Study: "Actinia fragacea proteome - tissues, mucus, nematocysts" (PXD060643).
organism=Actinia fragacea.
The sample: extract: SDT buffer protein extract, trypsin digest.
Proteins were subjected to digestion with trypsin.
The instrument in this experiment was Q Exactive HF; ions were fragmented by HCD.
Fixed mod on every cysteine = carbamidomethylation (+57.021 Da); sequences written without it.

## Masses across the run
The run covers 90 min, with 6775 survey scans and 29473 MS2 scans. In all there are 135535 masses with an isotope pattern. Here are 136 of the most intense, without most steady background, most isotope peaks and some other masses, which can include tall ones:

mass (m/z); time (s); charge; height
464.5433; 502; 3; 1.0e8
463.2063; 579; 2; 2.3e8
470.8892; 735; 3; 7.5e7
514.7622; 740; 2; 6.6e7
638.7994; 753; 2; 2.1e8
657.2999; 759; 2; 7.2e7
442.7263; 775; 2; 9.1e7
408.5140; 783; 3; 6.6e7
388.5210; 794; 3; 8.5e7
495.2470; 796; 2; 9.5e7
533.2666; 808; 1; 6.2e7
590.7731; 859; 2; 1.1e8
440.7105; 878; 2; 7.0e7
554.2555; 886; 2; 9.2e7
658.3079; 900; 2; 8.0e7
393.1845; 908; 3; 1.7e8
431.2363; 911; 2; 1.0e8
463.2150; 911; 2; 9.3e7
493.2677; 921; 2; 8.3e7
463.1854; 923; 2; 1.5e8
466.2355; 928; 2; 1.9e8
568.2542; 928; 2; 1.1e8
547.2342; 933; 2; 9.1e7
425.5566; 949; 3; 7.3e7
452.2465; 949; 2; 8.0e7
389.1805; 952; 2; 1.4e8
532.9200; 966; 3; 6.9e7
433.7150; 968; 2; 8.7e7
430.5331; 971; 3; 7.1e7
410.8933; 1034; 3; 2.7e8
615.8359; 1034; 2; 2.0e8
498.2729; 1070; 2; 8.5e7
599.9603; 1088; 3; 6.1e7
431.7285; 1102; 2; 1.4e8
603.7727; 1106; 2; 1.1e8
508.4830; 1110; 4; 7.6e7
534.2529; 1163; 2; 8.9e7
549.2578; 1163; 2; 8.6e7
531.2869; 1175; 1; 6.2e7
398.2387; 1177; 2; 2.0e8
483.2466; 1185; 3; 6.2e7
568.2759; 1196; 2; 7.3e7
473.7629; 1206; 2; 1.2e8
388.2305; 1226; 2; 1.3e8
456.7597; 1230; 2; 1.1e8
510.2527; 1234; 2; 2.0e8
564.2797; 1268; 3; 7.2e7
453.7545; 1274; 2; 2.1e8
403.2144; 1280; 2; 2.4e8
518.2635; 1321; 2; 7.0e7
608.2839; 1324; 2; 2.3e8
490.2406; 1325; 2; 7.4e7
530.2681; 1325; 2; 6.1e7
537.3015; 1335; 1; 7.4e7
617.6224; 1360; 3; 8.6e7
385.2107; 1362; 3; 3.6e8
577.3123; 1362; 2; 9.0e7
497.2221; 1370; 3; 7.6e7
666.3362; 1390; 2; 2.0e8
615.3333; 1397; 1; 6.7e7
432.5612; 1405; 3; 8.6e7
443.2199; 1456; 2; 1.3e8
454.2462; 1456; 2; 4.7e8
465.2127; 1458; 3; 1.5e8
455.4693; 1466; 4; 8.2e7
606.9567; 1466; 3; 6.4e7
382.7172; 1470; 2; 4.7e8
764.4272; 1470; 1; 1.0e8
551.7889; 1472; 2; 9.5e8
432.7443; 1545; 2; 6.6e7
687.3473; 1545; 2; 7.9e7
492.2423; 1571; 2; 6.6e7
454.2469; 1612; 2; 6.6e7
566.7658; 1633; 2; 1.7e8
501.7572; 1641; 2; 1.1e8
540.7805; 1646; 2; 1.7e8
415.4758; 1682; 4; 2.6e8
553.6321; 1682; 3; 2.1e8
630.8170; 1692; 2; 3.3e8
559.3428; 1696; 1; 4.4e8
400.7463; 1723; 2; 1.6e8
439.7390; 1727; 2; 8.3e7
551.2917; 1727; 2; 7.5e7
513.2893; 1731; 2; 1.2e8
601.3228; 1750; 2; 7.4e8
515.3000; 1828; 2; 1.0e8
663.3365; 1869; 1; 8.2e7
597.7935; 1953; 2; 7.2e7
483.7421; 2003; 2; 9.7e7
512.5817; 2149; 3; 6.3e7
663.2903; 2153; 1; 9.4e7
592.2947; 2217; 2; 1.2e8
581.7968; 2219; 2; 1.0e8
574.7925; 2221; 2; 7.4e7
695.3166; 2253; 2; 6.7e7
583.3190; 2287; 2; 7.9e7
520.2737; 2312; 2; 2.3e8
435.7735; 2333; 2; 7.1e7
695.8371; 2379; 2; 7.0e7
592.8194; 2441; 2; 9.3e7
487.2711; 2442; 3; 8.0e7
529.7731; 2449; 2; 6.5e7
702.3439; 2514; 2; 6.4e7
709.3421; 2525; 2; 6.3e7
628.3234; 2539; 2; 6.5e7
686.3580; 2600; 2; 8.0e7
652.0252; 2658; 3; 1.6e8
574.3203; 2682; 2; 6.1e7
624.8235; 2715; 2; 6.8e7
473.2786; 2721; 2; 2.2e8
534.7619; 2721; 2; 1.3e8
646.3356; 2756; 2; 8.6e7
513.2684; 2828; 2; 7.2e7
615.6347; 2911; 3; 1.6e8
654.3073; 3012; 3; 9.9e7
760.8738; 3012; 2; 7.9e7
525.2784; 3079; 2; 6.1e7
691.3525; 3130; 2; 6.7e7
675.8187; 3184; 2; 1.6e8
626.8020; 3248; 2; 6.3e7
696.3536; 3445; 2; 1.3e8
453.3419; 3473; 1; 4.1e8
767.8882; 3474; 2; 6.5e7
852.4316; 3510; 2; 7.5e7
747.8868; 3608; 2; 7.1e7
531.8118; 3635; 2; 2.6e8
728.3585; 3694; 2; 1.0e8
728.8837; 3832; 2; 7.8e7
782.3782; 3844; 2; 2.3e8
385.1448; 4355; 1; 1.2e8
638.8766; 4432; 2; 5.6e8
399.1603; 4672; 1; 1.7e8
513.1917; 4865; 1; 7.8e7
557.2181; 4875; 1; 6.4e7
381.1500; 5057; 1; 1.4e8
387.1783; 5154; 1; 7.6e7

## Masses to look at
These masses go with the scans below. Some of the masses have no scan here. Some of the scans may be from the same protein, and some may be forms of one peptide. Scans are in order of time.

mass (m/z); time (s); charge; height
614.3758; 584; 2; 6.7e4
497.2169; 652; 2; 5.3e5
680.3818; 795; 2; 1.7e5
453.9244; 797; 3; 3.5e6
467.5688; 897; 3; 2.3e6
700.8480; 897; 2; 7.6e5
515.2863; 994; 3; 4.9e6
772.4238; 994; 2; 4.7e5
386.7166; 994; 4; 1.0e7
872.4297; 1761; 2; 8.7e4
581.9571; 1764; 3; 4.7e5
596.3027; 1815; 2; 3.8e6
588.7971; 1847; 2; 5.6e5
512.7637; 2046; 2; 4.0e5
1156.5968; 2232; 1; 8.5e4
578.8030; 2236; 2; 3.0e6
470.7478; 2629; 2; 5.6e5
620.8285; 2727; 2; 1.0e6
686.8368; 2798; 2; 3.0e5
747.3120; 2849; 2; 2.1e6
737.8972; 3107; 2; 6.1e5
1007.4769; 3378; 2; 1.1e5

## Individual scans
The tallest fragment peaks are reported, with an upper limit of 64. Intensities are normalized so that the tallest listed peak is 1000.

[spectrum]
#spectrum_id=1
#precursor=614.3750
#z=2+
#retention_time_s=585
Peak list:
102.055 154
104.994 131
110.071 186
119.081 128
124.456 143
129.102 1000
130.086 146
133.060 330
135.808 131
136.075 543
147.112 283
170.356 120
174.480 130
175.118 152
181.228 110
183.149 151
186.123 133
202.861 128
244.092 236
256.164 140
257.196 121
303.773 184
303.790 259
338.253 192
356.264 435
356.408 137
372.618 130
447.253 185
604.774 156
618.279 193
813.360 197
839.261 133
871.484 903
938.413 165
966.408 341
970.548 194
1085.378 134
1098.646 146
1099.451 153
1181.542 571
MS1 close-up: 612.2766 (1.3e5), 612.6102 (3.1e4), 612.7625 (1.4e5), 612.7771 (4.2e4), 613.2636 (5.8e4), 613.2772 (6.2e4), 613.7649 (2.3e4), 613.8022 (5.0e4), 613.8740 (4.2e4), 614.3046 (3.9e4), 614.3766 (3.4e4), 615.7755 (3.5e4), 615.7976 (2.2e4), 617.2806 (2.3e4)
Fragment annotation:
102.06  immonium E
129.10  y1-H2O
130.09  y1-NH3
147.11  y1
257.20  b2
338.25  b3-H2O
356.26  b3
447.25  y4
871.48  y8
970.55  y9
1098.65  y10
Hits:
- KKVPVEVVSNK picked at isotope +1 - near certain, 99%
From: Filamin-A-like (LOC116305872, A0A6P8IWE9, Actinia tenebrosa)

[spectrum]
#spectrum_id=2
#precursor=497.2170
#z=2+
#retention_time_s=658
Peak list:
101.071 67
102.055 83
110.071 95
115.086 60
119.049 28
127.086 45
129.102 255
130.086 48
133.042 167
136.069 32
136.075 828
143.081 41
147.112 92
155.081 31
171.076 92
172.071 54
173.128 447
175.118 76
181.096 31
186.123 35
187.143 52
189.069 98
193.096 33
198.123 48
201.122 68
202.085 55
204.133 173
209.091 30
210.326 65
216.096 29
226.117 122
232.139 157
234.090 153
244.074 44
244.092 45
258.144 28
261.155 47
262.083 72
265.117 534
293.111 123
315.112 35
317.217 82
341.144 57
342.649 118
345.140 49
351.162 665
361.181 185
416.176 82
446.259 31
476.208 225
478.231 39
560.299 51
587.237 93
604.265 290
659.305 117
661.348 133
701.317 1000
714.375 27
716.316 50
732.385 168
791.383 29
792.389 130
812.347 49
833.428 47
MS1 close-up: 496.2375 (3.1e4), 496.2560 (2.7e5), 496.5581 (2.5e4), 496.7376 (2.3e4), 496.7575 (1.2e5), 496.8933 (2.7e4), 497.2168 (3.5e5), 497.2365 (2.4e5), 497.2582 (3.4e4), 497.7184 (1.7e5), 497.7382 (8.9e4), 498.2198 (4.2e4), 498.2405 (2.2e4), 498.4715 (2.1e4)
Fragment annotation:
101.07  immonium Q
102.06  immonium E
136.08  immonium Y
175.12  y1
198.12  int. PQ-CO
216.10  int. QD-CO
226.12  int. PQ
232.14  y2
244.09  int. QD
265.12  a2
293.11  b2
341.14  int. PQD
342.65  y6-NH3(2+)
351.16  y6(2+)
361.18  y3
476.21  y4
587.24  y5-NH3
604.27  y5
701.32  y6
812.35  y7-H2O
Hits:
- YEPQDEGR - near certain, 99%
From: Filamin-A-like (LOC116305872, A0A6P8IWE9, Actinia tenebrosa)

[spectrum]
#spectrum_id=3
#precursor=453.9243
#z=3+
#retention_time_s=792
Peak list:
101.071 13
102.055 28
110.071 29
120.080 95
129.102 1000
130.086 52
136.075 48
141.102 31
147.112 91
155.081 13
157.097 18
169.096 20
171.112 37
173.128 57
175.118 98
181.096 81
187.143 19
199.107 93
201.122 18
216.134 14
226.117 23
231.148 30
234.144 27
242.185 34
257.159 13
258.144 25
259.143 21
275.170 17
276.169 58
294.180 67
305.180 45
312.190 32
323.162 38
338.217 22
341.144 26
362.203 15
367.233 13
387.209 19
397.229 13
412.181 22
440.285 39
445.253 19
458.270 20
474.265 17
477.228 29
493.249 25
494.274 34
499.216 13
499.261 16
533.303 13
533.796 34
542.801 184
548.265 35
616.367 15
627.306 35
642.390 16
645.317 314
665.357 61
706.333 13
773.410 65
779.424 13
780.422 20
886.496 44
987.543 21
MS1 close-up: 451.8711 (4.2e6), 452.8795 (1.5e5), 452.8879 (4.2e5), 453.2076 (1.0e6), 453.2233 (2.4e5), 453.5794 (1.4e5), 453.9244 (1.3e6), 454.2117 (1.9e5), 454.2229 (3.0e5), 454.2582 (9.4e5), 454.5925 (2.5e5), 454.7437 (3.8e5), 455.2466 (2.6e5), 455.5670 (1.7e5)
Fragment annotation:
120.08  immonium F
129.10  y1-H2O
130.09  y1-NH3
147.11  y1
216.13  y2-H2O
226.12  int. PAG
234.14  y2
259.14  b2-NH3
276.17  b2
294.18  b5(2+)
305.18  y3
312.19  int. PTI
323.16  y7(2+)
341.14  int. PAGD
362.20  y11(3+)
387.21  y8(2+)
412.18  int. PAGDA
440.29  int. KPTI
474.27  b4
477.23  y5
494.27  y10(2+)
499.22  int. PAGDAS
533.80  y11-H2O(2+)
542.80  y11(2+)
548.27  y6
627.31  y7-H2O
645.32  y7
773.41  y8
886.50  y9
987.54  y10
Hits:
- FKPTIKPAGDASK - near certain, 99%
From: Filamin-A-like (LOC116305872, A0A6P8IWE9, Actinia tenebrosa)

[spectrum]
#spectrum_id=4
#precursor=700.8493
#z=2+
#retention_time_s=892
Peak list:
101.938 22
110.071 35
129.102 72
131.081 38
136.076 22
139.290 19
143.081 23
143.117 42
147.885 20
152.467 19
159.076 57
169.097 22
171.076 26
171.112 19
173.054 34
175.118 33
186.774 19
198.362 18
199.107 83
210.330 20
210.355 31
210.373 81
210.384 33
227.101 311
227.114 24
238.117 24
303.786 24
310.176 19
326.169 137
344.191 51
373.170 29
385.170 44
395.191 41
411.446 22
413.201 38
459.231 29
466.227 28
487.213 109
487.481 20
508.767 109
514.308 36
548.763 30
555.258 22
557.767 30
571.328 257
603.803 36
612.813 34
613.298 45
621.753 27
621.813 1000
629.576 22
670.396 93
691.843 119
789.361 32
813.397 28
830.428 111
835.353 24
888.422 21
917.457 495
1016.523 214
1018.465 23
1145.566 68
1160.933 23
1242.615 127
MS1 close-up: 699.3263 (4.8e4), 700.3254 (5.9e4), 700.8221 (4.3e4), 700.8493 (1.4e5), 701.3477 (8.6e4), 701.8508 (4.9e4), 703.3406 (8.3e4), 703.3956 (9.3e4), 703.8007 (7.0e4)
Fragment annotation:
129.10  y1-H2O
131.08  a2
159.08  b2
171.11  int. TP-CO
199.11  int. TP
227.10  int. PE
238.12  b3-H2O
326.17  int. PEV
385.17  b4
413.20  int. PEVS
459.23  y8(2+)
466.23  b5-H2O
508.77  y9(2+)
514.31  y4
571.33  y5
612.81  y11-H2O(2+)
613.30  y11-NH3(2+)
621.81  y11(2+)
670.40  y6
691.84  prec-H2O(2+)
813.40  y7-NH3
830.43  y7
917.46  y8
1016.52  y9
1145.57  y10
1242.62  y11
Hits:
- GTPEVSCVGPNRK - near certain, 99%
From: Filamin-A-like (LOC116305872, A0A6P8IWE9, Actinia tenebrosa)

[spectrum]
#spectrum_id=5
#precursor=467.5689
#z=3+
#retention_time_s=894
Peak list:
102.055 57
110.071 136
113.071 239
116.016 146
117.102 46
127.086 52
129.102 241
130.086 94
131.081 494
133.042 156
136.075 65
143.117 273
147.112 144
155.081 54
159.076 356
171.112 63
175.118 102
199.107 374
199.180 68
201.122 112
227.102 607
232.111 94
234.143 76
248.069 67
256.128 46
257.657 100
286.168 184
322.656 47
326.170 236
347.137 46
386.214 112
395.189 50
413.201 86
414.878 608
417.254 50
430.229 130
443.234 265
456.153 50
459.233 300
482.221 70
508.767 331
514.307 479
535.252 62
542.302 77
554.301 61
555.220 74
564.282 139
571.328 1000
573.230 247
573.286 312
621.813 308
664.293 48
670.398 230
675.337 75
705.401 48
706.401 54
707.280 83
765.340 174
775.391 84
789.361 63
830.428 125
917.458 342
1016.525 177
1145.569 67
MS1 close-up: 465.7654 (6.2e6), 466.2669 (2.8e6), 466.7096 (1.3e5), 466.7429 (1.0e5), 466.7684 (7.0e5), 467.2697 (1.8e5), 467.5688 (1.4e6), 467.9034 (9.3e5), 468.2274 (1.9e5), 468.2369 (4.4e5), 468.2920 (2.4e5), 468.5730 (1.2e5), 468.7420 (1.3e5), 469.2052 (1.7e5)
The same neutral mass as scan 4, at another charge and at about the same time. Recurring here: scan 4's y6, y7, y8, y8(2+), y9, y9(2+), y10 and y11(2+).
Fragment annotation:
102.06  immonium E
127.09  int. GP-CO
129.10  y1-H2O
130.09  y1-NH3
131.08  a2
133.04  immonium C(cam)
147.11  y1
155.08  int. GP
159.08  b2
171.11  int. TP-CO
199.11  int. TP
227.10  int. PE
248.07  int. SC
256.13  b3
257.66  y4(2+)
286.17  y5(2+)
326.17  int. PEV
347.14  int. VSC
413.20  int. PEVS
414.88  y11(3+)
417.25  y3
459.23  y8(2+)
508.77  y9(2+)
514.31  y4
554.30  y5-NH3
564.28  y10-H2O(2+)
571.33  y5
573.23  int. PEVSC
573.29  y10(2+)
621.81  y11(2+)
670.40  y6
830.43  y7
917.46  y8
1016.53  y9
1145.57  y10
Hits:
- GTPEVSCVGPNRK - near certain, 99%
From: Filamin-A-like (LOC116305872, A0A6P8IWE9, Actinia tenebrosa)

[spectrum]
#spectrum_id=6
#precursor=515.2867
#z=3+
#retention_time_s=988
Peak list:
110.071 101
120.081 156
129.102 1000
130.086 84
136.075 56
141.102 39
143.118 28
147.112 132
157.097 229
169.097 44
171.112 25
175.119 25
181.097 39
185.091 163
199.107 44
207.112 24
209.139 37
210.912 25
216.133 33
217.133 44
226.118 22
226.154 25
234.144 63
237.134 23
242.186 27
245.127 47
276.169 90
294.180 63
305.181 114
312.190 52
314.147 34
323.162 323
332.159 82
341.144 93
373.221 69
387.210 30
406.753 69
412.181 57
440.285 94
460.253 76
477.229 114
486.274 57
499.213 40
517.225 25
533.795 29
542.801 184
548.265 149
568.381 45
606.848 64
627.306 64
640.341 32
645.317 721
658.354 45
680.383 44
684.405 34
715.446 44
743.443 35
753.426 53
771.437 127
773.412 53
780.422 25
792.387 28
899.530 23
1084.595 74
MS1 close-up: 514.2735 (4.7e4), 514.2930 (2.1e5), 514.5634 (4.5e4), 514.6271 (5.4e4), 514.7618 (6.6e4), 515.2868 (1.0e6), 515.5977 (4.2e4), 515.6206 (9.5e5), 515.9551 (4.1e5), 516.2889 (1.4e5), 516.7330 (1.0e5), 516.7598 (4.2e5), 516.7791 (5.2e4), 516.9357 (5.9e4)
Relative to scan 3, this peptide measures about 184.09 Da heavier. Shared peaks include scan 3's y3, y5, y6, y7, y7(2+), y8, y8(2+) and y11(2+). Moved by the same mass: that scan's b2 to 460.25 (b4 here), b4 to 658.35 (b6 here).
Fragment annotation:
120.08  immonium F
129.10  y1-H2O
130.09  y1-NH3
141.10  int. PA-CO
147.11  y1
157.10  a2
169.10  int. PA
171.11  int. PT-CO
181.10  int. PT-H2O
185.09  b2
199.11  int. PT
216.13  y2-H2O
217.13  int. PF-CO
226.12  int. PAG
226.15  int. KP
234.14  y2
242.19  int. IK
245.13  int. PF
276.17  int. FK
294.18  int. PTI-H2O
305.18  y3
312.19  int. PTI
314.15  b3-H2O
323.16  y7(2+)
332.16  b3
341.14  int. PAGD
373.22  int. PFK
387.21  y8(2+)
412.18  int. PAGDA
440.29  int. KPTI
460.25  b4
477.23  y5
486.27  y14(3+)
499.21  int. PAGDAS
533.80  y11-H2O(2+)
542.80  y11(2+)
548.27  y6
606.85  y12(2+)
627.31  y7-H2O
640.34  b6-H2O
645.32  y7
658.35  b6
680.38  y13(2+)
684.41  int. PFKPTI
743.44  a7
753.43  b7-H2O
771.44  b7
773.41  y8
899.53  b8
1084.60  y11
Hits:
- SPFKPTIKPAGDASK - near certain, 99%
From: Filamin-A-like (LOC116305872, A0A6P8IWE9, Actinia tenebrosa)

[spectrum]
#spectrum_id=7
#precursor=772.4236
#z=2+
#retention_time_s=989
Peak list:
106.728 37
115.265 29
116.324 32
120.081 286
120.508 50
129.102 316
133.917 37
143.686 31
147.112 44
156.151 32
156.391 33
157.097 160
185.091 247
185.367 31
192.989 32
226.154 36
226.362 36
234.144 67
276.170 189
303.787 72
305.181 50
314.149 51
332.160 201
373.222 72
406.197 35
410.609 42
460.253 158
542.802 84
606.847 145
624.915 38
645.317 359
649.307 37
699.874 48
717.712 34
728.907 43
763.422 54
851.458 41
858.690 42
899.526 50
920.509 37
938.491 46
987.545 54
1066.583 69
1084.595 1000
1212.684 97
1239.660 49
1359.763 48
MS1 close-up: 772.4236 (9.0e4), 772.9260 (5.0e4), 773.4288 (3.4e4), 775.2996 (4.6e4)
The same neutral mass as scan 6, at another charge and at about the same time. Recurring here: that scan's b8, y1, y2, y3, y7, y11, y11(2+) and y12(2+).
Fragment annotation:
120.08  immonium F
129.10  y1-H2O
147.11  y1
157.10  a2
185.09  b2
226.15  int. KP
234.14  y2
276.17  int. FK
305.18  y3
314.15  b3-H2O
332.16  b3
373.22  int. PFK
460.25  b4
542.80  y11(2+)
606.85  y12(2+)
645.32  y7
728.91  y14(2+)
763.42  prec-H2O(2+)
899.53  b8
987.55  y10
1066.58  y11-H2O
1084.60  y11
1212.68  y12
1239.66  b12
1359.76  y13
Hits:
- SPFKPTIKPAGDASK - near certain, 99%
From: Filamin-A-like (LOC116305872, A0A6P8IWE9, Actinia tenebrosa)

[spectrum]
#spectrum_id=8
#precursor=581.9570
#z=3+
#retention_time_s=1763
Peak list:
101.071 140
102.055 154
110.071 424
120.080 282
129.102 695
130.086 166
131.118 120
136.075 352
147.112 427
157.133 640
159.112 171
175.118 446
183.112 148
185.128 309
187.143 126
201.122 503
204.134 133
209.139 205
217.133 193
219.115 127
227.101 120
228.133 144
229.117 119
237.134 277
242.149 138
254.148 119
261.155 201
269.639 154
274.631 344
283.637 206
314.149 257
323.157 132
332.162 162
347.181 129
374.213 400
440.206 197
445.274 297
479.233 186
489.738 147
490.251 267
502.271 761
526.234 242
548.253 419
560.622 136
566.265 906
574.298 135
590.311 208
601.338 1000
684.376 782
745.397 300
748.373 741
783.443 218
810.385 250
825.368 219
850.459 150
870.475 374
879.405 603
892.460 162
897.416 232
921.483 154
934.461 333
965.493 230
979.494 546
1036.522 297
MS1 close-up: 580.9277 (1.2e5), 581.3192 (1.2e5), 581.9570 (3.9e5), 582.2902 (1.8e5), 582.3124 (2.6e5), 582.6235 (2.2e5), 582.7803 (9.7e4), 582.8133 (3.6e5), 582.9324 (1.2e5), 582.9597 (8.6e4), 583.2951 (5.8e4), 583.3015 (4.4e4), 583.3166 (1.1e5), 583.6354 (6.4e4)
Fragment annotation:
101.07  immonium Q
110.07  immonium H
120.08  immonium F
175.12  y1
209.14  a2
228.13  int. VQ
237.13  b2
274.63  b5-H2O(2+)
283.64  b5(2+)
323.16  b6-H2O(2+)
332.16  b6(2+)
347.18  b3-H2O
374.21  y3
440.21  b8-H2O(2+)
479.23  b4
489.74  b9-H2O(2+)
502.27  y4
548.25  b5-H2O
560.62  prec-CH4SO(3+)
566.27  b5
601.34  y5
684.38  y6-CH4SO
748.37  y6
783.44  y7-CH4SO
810.39  b7
870.48  y8-CH4SO
879.41  b8-H2O
897.42  b8
Hits:
- HVQNSPFSVM(ox)VQAQR - near certain, 99%
From: Filamin-A-like (LOC116305872, A0A6P8IWE9, Actinia tenebrosa)
Looks chimeric with: ALSFYHGQIK [z=2] - y1 147.11, b2 185.13, y4 445.27, y6 745.40, y7 892.46, y8 979.49

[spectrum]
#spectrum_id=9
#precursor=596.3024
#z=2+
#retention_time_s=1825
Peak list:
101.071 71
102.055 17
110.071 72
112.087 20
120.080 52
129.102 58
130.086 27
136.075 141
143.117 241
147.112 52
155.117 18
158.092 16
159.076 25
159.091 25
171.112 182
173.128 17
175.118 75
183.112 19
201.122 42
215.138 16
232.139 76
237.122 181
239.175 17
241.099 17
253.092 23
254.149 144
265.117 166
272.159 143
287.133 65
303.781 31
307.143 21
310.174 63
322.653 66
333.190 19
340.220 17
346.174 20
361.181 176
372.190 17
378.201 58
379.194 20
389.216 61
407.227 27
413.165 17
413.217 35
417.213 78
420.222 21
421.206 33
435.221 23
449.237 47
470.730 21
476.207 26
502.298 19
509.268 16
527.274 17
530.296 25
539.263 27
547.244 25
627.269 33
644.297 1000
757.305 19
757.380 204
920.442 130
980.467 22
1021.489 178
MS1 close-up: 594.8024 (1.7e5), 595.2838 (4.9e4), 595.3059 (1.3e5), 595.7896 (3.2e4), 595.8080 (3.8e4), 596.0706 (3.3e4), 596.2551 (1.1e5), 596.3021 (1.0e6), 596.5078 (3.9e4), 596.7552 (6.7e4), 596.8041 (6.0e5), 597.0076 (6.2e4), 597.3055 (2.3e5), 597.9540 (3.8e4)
Fragment annotation:
102.06  immonium E
112.09  immonium R-NH3
136.08  immonium Y
143.12  a2
158.09  y1-NH3
171.11  b2
173.13  int. VT-CO
175.12  y1
183.11  int. VT-H2O
201.12  int. VT
232.14  y2
254.15  b3-H2O
265.12  y5-H2O(2+)
272.16  b3
322.65  y6(2+)
361.18  y3
378.20  int. TYL
379.19  y7(2+)
407.23  a4
413.17  int. PADE
417.21  b4-H2O
435.22  b4
476.21  y4
530.30  b5-H2O
547.24  y5
627.27  y6-NH3
644.30  y6
757.38  y7
920.44  y8
1021.49  y9
Hits:
- AVTYLPADEGR - near certain, 99%
From: Filamin-A-like (LOC116305872, A0A6P8IWE9, Actinia tenebrosa)

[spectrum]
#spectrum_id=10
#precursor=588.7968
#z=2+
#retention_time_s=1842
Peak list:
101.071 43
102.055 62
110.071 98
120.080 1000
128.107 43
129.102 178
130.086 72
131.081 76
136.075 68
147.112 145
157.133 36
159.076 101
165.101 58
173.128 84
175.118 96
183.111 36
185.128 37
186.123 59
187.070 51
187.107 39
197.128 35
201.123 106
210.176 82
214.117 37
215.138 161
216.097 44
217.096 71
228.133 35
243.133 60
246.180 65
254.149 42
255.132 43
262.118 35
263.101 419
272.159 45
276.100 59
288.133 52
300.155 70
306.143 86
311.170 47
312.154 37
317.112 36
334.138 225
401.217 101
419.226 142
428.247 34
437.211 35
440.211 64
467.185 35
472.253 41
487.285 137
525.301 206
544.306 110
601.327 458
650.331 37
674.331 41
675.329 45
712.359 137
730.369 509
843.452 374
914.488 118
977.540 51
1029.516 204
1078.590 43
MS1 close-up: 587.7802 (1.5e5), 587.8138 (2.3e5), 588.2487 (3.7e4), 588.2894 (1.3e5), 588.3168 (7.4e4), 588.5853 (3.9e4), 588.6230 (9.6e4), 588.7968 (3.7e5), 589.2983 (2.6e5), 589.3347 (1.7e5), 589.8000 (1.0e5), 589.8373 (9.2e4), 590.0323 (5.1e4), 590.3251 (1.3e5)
Fragment annotation:
102.06  immonium E
120.08  immonium F
129.10  y1-H2O
130.09  y1-NH3
147.11  y1
157.13  int. AI-CO
159.08  int. N(deam)A-CO
185.13  int. AI
187.07  int. N(deam)A
187.11  int. SV
215.14  int. IE-CO
243.13  int. IE
246.18  y2
263.10  b2
300.16  int. N(deam)AI
306.14  a3
317.11  b3-NH3
334.14  b3
487.29  y5
544.31  y6
601.33  y7
712.36  y8-H2O
730.37  y8
843.45  y9
914.49  y10
1029.52  y11
Hits:
- FN(deam)AIEGGPGSVK - near certain, 99%
From: Filamin-A-like (LOC116305872, A0A6P8IWE9, Actinia tenebrosa)

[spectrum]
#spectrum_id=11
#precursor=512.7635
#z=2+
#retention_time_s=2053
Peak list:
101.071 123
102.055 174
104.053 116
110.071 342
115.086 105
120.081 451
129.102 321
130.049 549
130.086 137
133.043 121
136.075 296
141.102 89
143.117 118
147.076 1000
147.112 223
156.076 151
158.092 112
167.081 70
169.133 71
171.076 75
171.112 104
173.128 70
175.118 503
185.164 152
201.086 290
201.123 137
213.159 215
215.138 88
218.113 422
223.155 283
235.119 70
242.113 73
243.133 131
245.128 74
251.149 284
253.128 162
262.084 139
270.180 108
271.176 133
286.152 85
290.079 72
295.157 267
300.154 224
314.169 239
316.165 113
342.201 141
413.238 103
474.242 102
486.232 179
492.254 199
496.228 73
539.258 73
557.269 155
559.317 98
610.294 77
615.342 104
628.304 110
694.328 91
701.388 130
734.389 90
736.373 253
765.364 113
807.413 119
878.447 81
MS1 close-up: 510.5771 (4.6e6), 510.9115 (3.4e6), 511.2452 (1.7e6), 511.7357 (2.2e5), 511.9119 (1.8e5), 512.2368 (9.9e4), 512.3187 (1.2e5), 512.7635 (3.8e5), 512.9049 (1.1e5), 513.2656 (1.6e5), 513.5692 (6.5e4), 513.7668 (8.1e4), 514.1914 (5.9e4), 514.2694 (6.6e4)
Fragment annotation:
101.07  immonium Q
110.07  immonium H
120.08  immonium F
130.05  y1-NH3
147.08  y1
201.09  y2-NH3
218.11  y2
223.16  a2
242.11  int. PGS
245.13  int. PF
251.15  b2
286.15  b6-H2O(2+)
295.16  b6(2+)
316.17  int. PFA
474.24  b5-H2O
486.23  int. PGSPF
492.25  b5
557.27  int. PGSPFA
736.37  b7
807.41  b8
878.45  b9
Hits:
- HIPGSPFAAQ - near certain, 99%
From: Filamin-A-like (LOC116305872, A0A6P8IWE9, Actinia tenebrosa)

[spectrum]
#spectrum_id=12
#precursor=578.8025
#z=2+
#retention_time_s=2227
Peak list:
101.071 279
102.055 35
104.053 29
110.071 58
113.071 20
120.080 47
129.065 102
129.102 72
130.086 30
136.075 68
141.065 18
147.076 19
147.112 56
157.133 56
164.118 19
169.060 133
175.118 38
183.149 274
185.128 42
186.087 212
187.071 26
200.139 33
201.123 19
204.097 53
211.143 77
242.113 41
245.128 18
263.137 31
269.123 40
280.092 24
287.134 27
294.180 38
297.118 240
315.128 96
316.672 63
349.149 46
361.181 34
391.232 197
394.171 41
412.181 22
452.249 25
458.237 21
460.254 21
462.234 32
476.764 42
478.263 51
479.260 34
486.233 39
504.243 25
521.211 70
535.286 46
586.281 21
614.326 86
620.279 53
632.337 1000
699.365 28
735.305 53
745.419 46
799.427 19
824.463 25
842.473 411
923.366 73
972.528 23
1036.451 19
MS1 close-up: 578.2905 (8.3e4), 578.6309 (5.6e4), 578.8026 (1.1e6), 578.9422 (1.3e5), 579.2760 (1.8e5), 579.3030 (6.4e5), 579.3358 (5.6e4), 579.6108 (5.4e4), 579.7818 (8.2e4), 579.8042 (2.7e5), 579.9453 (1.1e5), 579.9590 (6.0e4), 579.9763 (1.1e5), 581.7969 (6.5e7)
Fragment annotation:
101.07  immonium Q
102.06  a1
120.08  immonium F
129.10  y1-H2O
130.09  y1-NH3
147.11  y1
169.06  b2-H2O
183.15  int. PI-CO
186.09  int. GQ
187.07  b2
211.14  int. PI
242.11  int. PGS
245.13  int. PF
287.13  a3
294.18  y2
297.12  b3-H2O
315.13  b3
316.67  y6(2+)
391.23  y3
394.17  b4-H2O
412.18  b4
452.25  int. PIPGS
460.25  y4-H2O
476.76  y9-H2O(2+)
478.26  y4
486.23  int. PGSPF
535.29  y5
614.33  y6-H2O
632.34  y6
745.42  y7
824.46  y8-H2O
842.47  y8
Hits:
- EGQPIPGSPFK - near certain, 99%
From: Filamin-A-like (LOC116305872, A0A6P8IWE9, Actinia tenebrosa)

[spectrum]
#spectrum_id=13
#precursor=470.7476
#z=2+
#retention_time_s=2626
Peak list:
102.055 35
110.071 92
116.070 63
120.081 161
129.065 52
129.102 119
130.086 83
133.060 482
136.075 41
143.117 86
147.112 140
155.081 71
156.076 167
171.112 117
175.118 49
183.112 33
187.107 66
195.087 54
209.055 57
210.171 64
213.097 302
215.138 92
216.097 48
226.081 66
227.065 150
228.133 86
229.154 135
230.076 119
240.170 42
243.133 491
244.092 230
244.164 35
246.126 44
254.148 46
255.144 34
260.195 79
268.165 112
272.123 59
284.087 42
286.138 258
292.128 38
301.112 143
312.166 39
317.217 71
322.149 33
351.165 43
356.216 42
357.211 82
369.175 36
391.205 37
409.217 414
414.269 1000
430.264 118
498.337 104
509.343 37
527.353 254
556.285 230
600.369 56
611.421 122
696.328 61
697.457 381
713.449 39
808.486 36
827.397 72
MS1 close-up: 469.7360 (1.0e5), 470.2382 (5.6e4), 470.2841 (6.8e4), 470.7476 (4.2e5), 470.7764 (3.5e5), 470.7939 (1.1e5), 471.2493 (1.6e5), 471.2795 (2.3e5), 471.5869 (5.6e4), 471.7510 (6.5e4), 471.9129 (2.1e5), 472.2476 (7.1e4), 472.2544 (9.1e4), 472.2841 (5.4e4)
Fragment annotation:
110.07  immonium H
120.08  immonium F
143.12  a2
156.08  y1
171.11  b2
195.09  y2-H2O
213.10  y2
254.15  int. PVG
272.12  int. GDV
286.14  b3
312.17  y3
391.21  y4-H2O
409.22  y4
556.29  y5
827.40  y8
Hits:
- LGDVFPVGH - near certain, 99%
From: Filamin-A-like (LOC116305872, A0A6P8IWE9, Actinia tenebrosa)

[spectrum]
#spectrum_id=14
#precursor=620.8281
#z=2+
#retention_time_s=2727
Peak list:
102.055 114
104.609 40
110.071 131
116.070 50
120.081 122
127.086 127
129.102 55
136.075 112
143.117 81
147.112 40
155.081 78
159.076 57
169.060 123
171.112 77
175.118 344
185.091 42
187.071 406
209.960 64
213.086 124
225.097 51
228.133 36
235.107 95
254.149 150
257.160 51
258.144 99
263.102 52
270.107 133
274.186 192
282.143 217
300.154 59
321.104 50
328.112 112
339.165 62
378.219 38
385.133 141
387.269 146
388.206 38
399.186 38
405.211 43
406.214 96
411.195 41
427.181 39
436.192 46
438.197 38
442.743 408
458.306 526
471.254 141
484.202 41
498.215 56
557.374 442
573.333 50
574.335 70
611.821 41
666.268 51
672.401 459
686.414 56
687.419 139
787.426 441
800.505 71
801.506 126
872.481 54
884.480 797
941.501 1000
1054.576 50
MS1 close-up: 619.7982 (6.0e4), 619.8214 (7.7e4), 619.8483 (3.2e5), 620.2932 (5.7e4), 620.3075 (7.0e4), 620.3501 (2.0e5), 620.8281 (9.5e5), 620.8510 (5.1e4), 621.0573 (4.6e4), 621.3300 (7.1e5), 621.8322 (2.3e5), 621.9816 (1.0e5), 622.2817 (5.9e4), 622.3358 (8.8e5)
Fragment annotation:
102.06  a1
127.09  int. GP-CO
143.12  int. GL-CO
155.08  int. GP
159.08  a2
169.06  b2-H2O
171.11  int. GL
175.12  y1
185.09  int. PD-CO
187.07  b2
213.09  int. PD
228.13  int. GLG
257.16  y2-NH3
270.11  int. GPD
274.19  y2
282.14  b3-H2O
300.15  b3
328.11  int. PDD
339.17  b4-H2O
385.13  int. GPDD
387.27  y3
427.18  int. PDDV
442.74  y8(2+)
458.31  y4
471.25  y9(2+)
498.22  int. PDDVA
557.37  y5
611.82  prec-H2O(2+)
666.27  b7-H2O
672.40  y6
787.43  y7
884.48  y8
941.50  y9
1054.58  y10
Hits:
- EGLGPDDVAIVR - near certain, 99%
From: Filamin-A-like (LOC116305872, A0A6P8IWE9, Actinia tenebrosa)

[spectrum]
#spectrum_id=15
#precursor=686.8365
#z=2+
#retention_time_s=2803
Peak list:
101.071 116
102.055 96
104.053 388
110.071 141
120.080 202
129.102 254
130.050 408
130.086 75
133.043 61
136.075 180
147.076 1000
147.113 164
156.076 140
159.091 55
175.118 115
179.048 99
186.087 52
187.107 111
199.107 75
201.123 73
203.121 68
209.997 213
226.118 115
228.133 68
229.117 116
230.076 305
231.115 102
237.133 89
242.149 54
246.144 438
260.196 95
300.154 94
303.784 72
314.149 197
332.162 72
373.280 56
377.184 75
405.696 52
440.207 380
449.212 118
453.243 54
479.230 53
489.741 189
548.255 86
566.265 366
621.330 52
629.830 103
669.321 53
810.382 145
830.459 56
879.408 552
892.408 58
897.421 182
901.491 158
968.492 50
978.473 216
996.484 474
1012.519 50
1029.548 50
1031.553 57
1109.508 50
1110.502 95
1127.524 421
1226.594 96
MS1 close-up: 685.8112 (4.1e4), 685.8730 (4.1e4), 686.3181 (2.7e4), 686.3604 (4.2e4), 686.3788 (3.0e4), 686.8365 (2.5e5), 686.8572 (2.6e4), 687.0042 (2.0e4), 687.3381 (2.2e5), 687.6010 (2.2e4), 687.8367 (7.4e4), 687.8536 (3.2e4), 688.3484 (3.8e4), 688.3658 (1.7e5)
Compared with scan 8, the neutral mass is about 371.19 Da lighter. Recurring here: scan 8's b2, b4, b5, b6(2+), b7 and b8. Shifted by that mass: scan 8's y6 to 377.18 (y3 here).
Fragment annotation:
101.07  immonium Q
104.05  immonium M
110.07  immonium H
120.08  immonium F
130.05  y1-NH3
147.08  y1
187.11  int. SV
203.12  int. VM-CO
228.13  y2-H2O
229.12  y2-NH3
231.12  int. VM
237.13  b2
246.14  y2
332.16  b6(2+)
377.18  y3
405.70  b7(2+)
440.21  b8-H2O(2+)
449.21  b8(2+)
479.23  b4
489.74  b9-H2O(2+)
548.26  b5-H2O
566.27  b5
810.38  b7
879.41  b8-H2O
897.42  b8
968.49  a9
978.47  b9-H2O
996.48  b9
1109.51  b10-H2O
1110.50  b10-NH3
1127.52  b10
1226.59  b11
Hits:
- HVQNSPFSVMVQ - near certain, 99%
From: Filamin-A-like (LOC116305872, A0A6P8IWE9, Actinia tenebrosa)

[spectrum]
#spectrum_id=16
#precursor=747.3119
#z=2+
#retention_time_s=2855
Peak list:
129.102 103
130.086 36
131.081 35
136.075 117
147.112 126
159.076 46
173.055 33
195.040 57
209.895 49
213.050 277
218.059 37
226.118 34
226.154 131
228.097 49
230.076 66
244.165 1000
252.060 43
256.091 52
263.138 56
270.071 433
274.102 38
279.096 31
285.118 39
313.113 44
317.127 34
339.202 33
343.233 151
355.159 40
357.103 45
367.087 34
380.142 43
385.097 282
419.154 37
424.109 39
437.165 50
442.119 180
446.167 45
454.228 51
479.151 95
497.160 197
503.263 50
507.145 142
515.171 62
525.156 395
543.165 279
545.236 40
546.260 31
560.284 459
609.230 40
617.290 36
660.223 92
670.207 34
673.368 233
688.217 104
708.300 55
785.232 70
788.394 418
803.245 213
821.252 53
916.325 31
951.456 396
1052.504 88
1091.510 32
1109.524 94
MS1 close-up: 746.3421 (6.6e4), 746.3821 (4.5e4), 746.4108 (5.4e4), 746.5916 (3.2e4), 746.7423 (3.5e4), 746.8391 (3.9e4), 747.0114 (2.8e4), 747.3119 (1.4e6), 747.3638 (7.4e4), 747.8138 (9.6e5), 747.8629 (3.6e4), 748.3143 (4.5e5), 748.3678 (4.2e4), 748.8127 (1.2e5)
Fragment annotation:
129.10  y1-H2O
130.09  y1-NH3
131.08  int. GT-CO
136.08  immonium Y
147.11  y1
159.08  int. GT
173.06  int. GD
195.04  b2-H2O
213.05  b2
218.06  int. GC
226.15  y2-H2O
230.08  int. GDG
244.17  y2
252.06  b3-H2O
256.09  int. DGT-H2O
270.07  b3
274.10  int. DGT
279.10  int. YD
317.13  int. GCV
343.23  y3
357.10  a4
367.09  b4-H2O
380.14  int. TYD
385.10  b4
424.11  b5-H2O
437.17  int. DGTY
442.12  b5
446.17  int. DIGC
503.26  y4
515.17  a6
525.16  b6-H2O
543.17  b6
546.26  y10-H2O(2+)
560.28  y5
673.37  y6
688.22  b7-H2O
788.39  y7
803.25  b8-H2O
821.25  b8
916.33  b9-H2O
951.46  y8
1052.50  y9
1091.51  y10-H2O
1109.52  y10
Hits:
- DN(-nh3)GDGTYDIGCVPK - likely, 70%
- other - long shot, 30%
From: Filamin-A-like (LOC116305872, A0A6P8IWE9, Actinia tenebrosa), if the peptide is right

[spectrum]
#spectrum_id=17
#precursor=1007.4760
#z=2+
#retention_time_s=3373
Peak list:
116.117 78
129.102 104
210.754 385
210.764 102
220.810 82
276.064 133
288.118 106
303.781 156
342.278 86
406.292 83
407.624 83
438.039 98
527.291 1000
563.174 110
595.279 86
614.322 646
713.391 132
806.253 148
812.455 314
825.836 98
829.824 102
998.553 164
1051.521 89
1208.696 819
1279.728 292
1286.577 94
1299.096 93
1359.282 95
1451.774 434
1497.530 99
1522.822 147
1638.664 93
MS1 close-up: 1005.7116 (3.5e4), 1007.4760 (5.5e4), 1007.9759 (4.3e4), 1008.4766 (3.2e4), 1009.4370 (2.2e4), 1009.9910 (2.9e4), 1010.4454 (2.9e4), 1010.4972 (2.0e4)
Fragment annotation:
276.06  b2
288.12  int. SEA
527.29  y5
563.17  b5
614.32  y6
713.39  y7
806.25  b8
812.46  y8
998.55  y10
1208.70  y12
1279.73  y13
1451.77  y15
1522.82  y16
Hits:
- DCSEAGDAPLSVVVSPPTGR - near certain, 99%
From: Filamin-A-like (LOC116305872, A0A6P8IWE9, Actinia tenebrosa)

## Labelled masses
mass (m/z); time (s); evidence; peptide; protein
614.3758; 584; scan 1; KKVPVEVVSNK picked at isotope +1; Filamin-A-like (A0A6P8IWE9)
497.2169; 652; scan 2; YEPQDEGR; Filamin-A-like (A0A6P8IWE9)
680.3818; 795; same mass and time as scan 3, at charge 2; FKPTIKPAGDASK; Filamin-A-like (A0A6P8IWE9)
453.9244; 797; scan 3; FKPTIKPAGDASK; Filamin-A-like (A0A6P8IWE9)
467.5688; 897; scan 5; GTPEVSCVGPNRK; Filamin-A-like (A0A6P8IWE9)
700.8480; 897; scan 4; GTPEVSCVGPNRK; Filamin-A-like (A0A6P8IWE9)
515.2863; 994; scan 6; SPFKPTIKPAGDASK; Filamin-A-like (A0A6P8IWE9)
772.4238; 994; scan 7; SPFKPTIKPAGDASK; Filamin-A-like (A0A6P8IWE9)
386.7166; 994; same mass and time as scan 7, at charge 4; SPFKPTIKPAGDASK; Filamin-A-like (A0A6P8IWE9)
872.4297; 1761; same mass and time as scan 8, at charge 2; HVQNSPFSVM(ox)VQAQR; Filamin-A-like (A0A6P8IWE9)
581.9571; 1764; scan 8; HVQNSPFSVM(ox)VQAQR; Filamin-A-like (A0A6P8IWE9)
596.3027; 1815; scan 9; AVTYLPADEGR; Filamin-A-like (A0A6P8IWE9)
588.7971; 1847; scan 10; FN(deam)AIEGGPGSVK; Filamin-A-like (A0A6P8IWE9)
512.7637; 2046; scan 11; HIPGSPFAAQ; Filamin-A-like (A0A6P8IWE9)
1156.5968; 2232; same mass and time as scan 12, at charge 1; EGQPIPGSPFK; Filamin-A-like (A0A6P8IWE9)
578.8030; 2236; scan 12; EGQPIPGSPFK; Filamin-A-like (A0A6P8IWE9)
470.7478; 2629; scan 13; LGDVFPVGH; Filamin-A-like (A0A6P8IWE9)
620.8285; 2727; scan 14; EGLGPDDVAIVR; Filamin-A-like (A0A6P8IWE9)
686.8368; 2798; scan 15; HVQNSPFSVMVQ; Filamin-A-like (A0A6P8IWE9)
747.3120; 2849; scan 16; DN(-nh3)GDGTYDIGCVPK (uncertain); Filamin-A-like (A0A6P8IWE9), if the peptide is right
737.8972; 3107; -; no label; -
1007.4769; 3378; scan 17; DCSEAGDAPLSVVVSPPTGR; Filamin-A-like (A0A6P8IWE9)

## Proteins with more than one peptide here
- Scans 1, 2, 3, 4, 5, 6, 7, 8, 9, 10, 11, 12, 13, 14, 15 and 17: 14 peptides of Filamin-A-like (LOC116305872, A0A6P8IWE9, Actinia tenebrosa). These scans cover residues 1288-1298, 1350-1369, 1409-1423, 1427-1438, 1453-1475, 1483-1490, 1598-1620, 1693-1702 and 1785-1808 of its 2923 residues. Scan 16 may belong here too.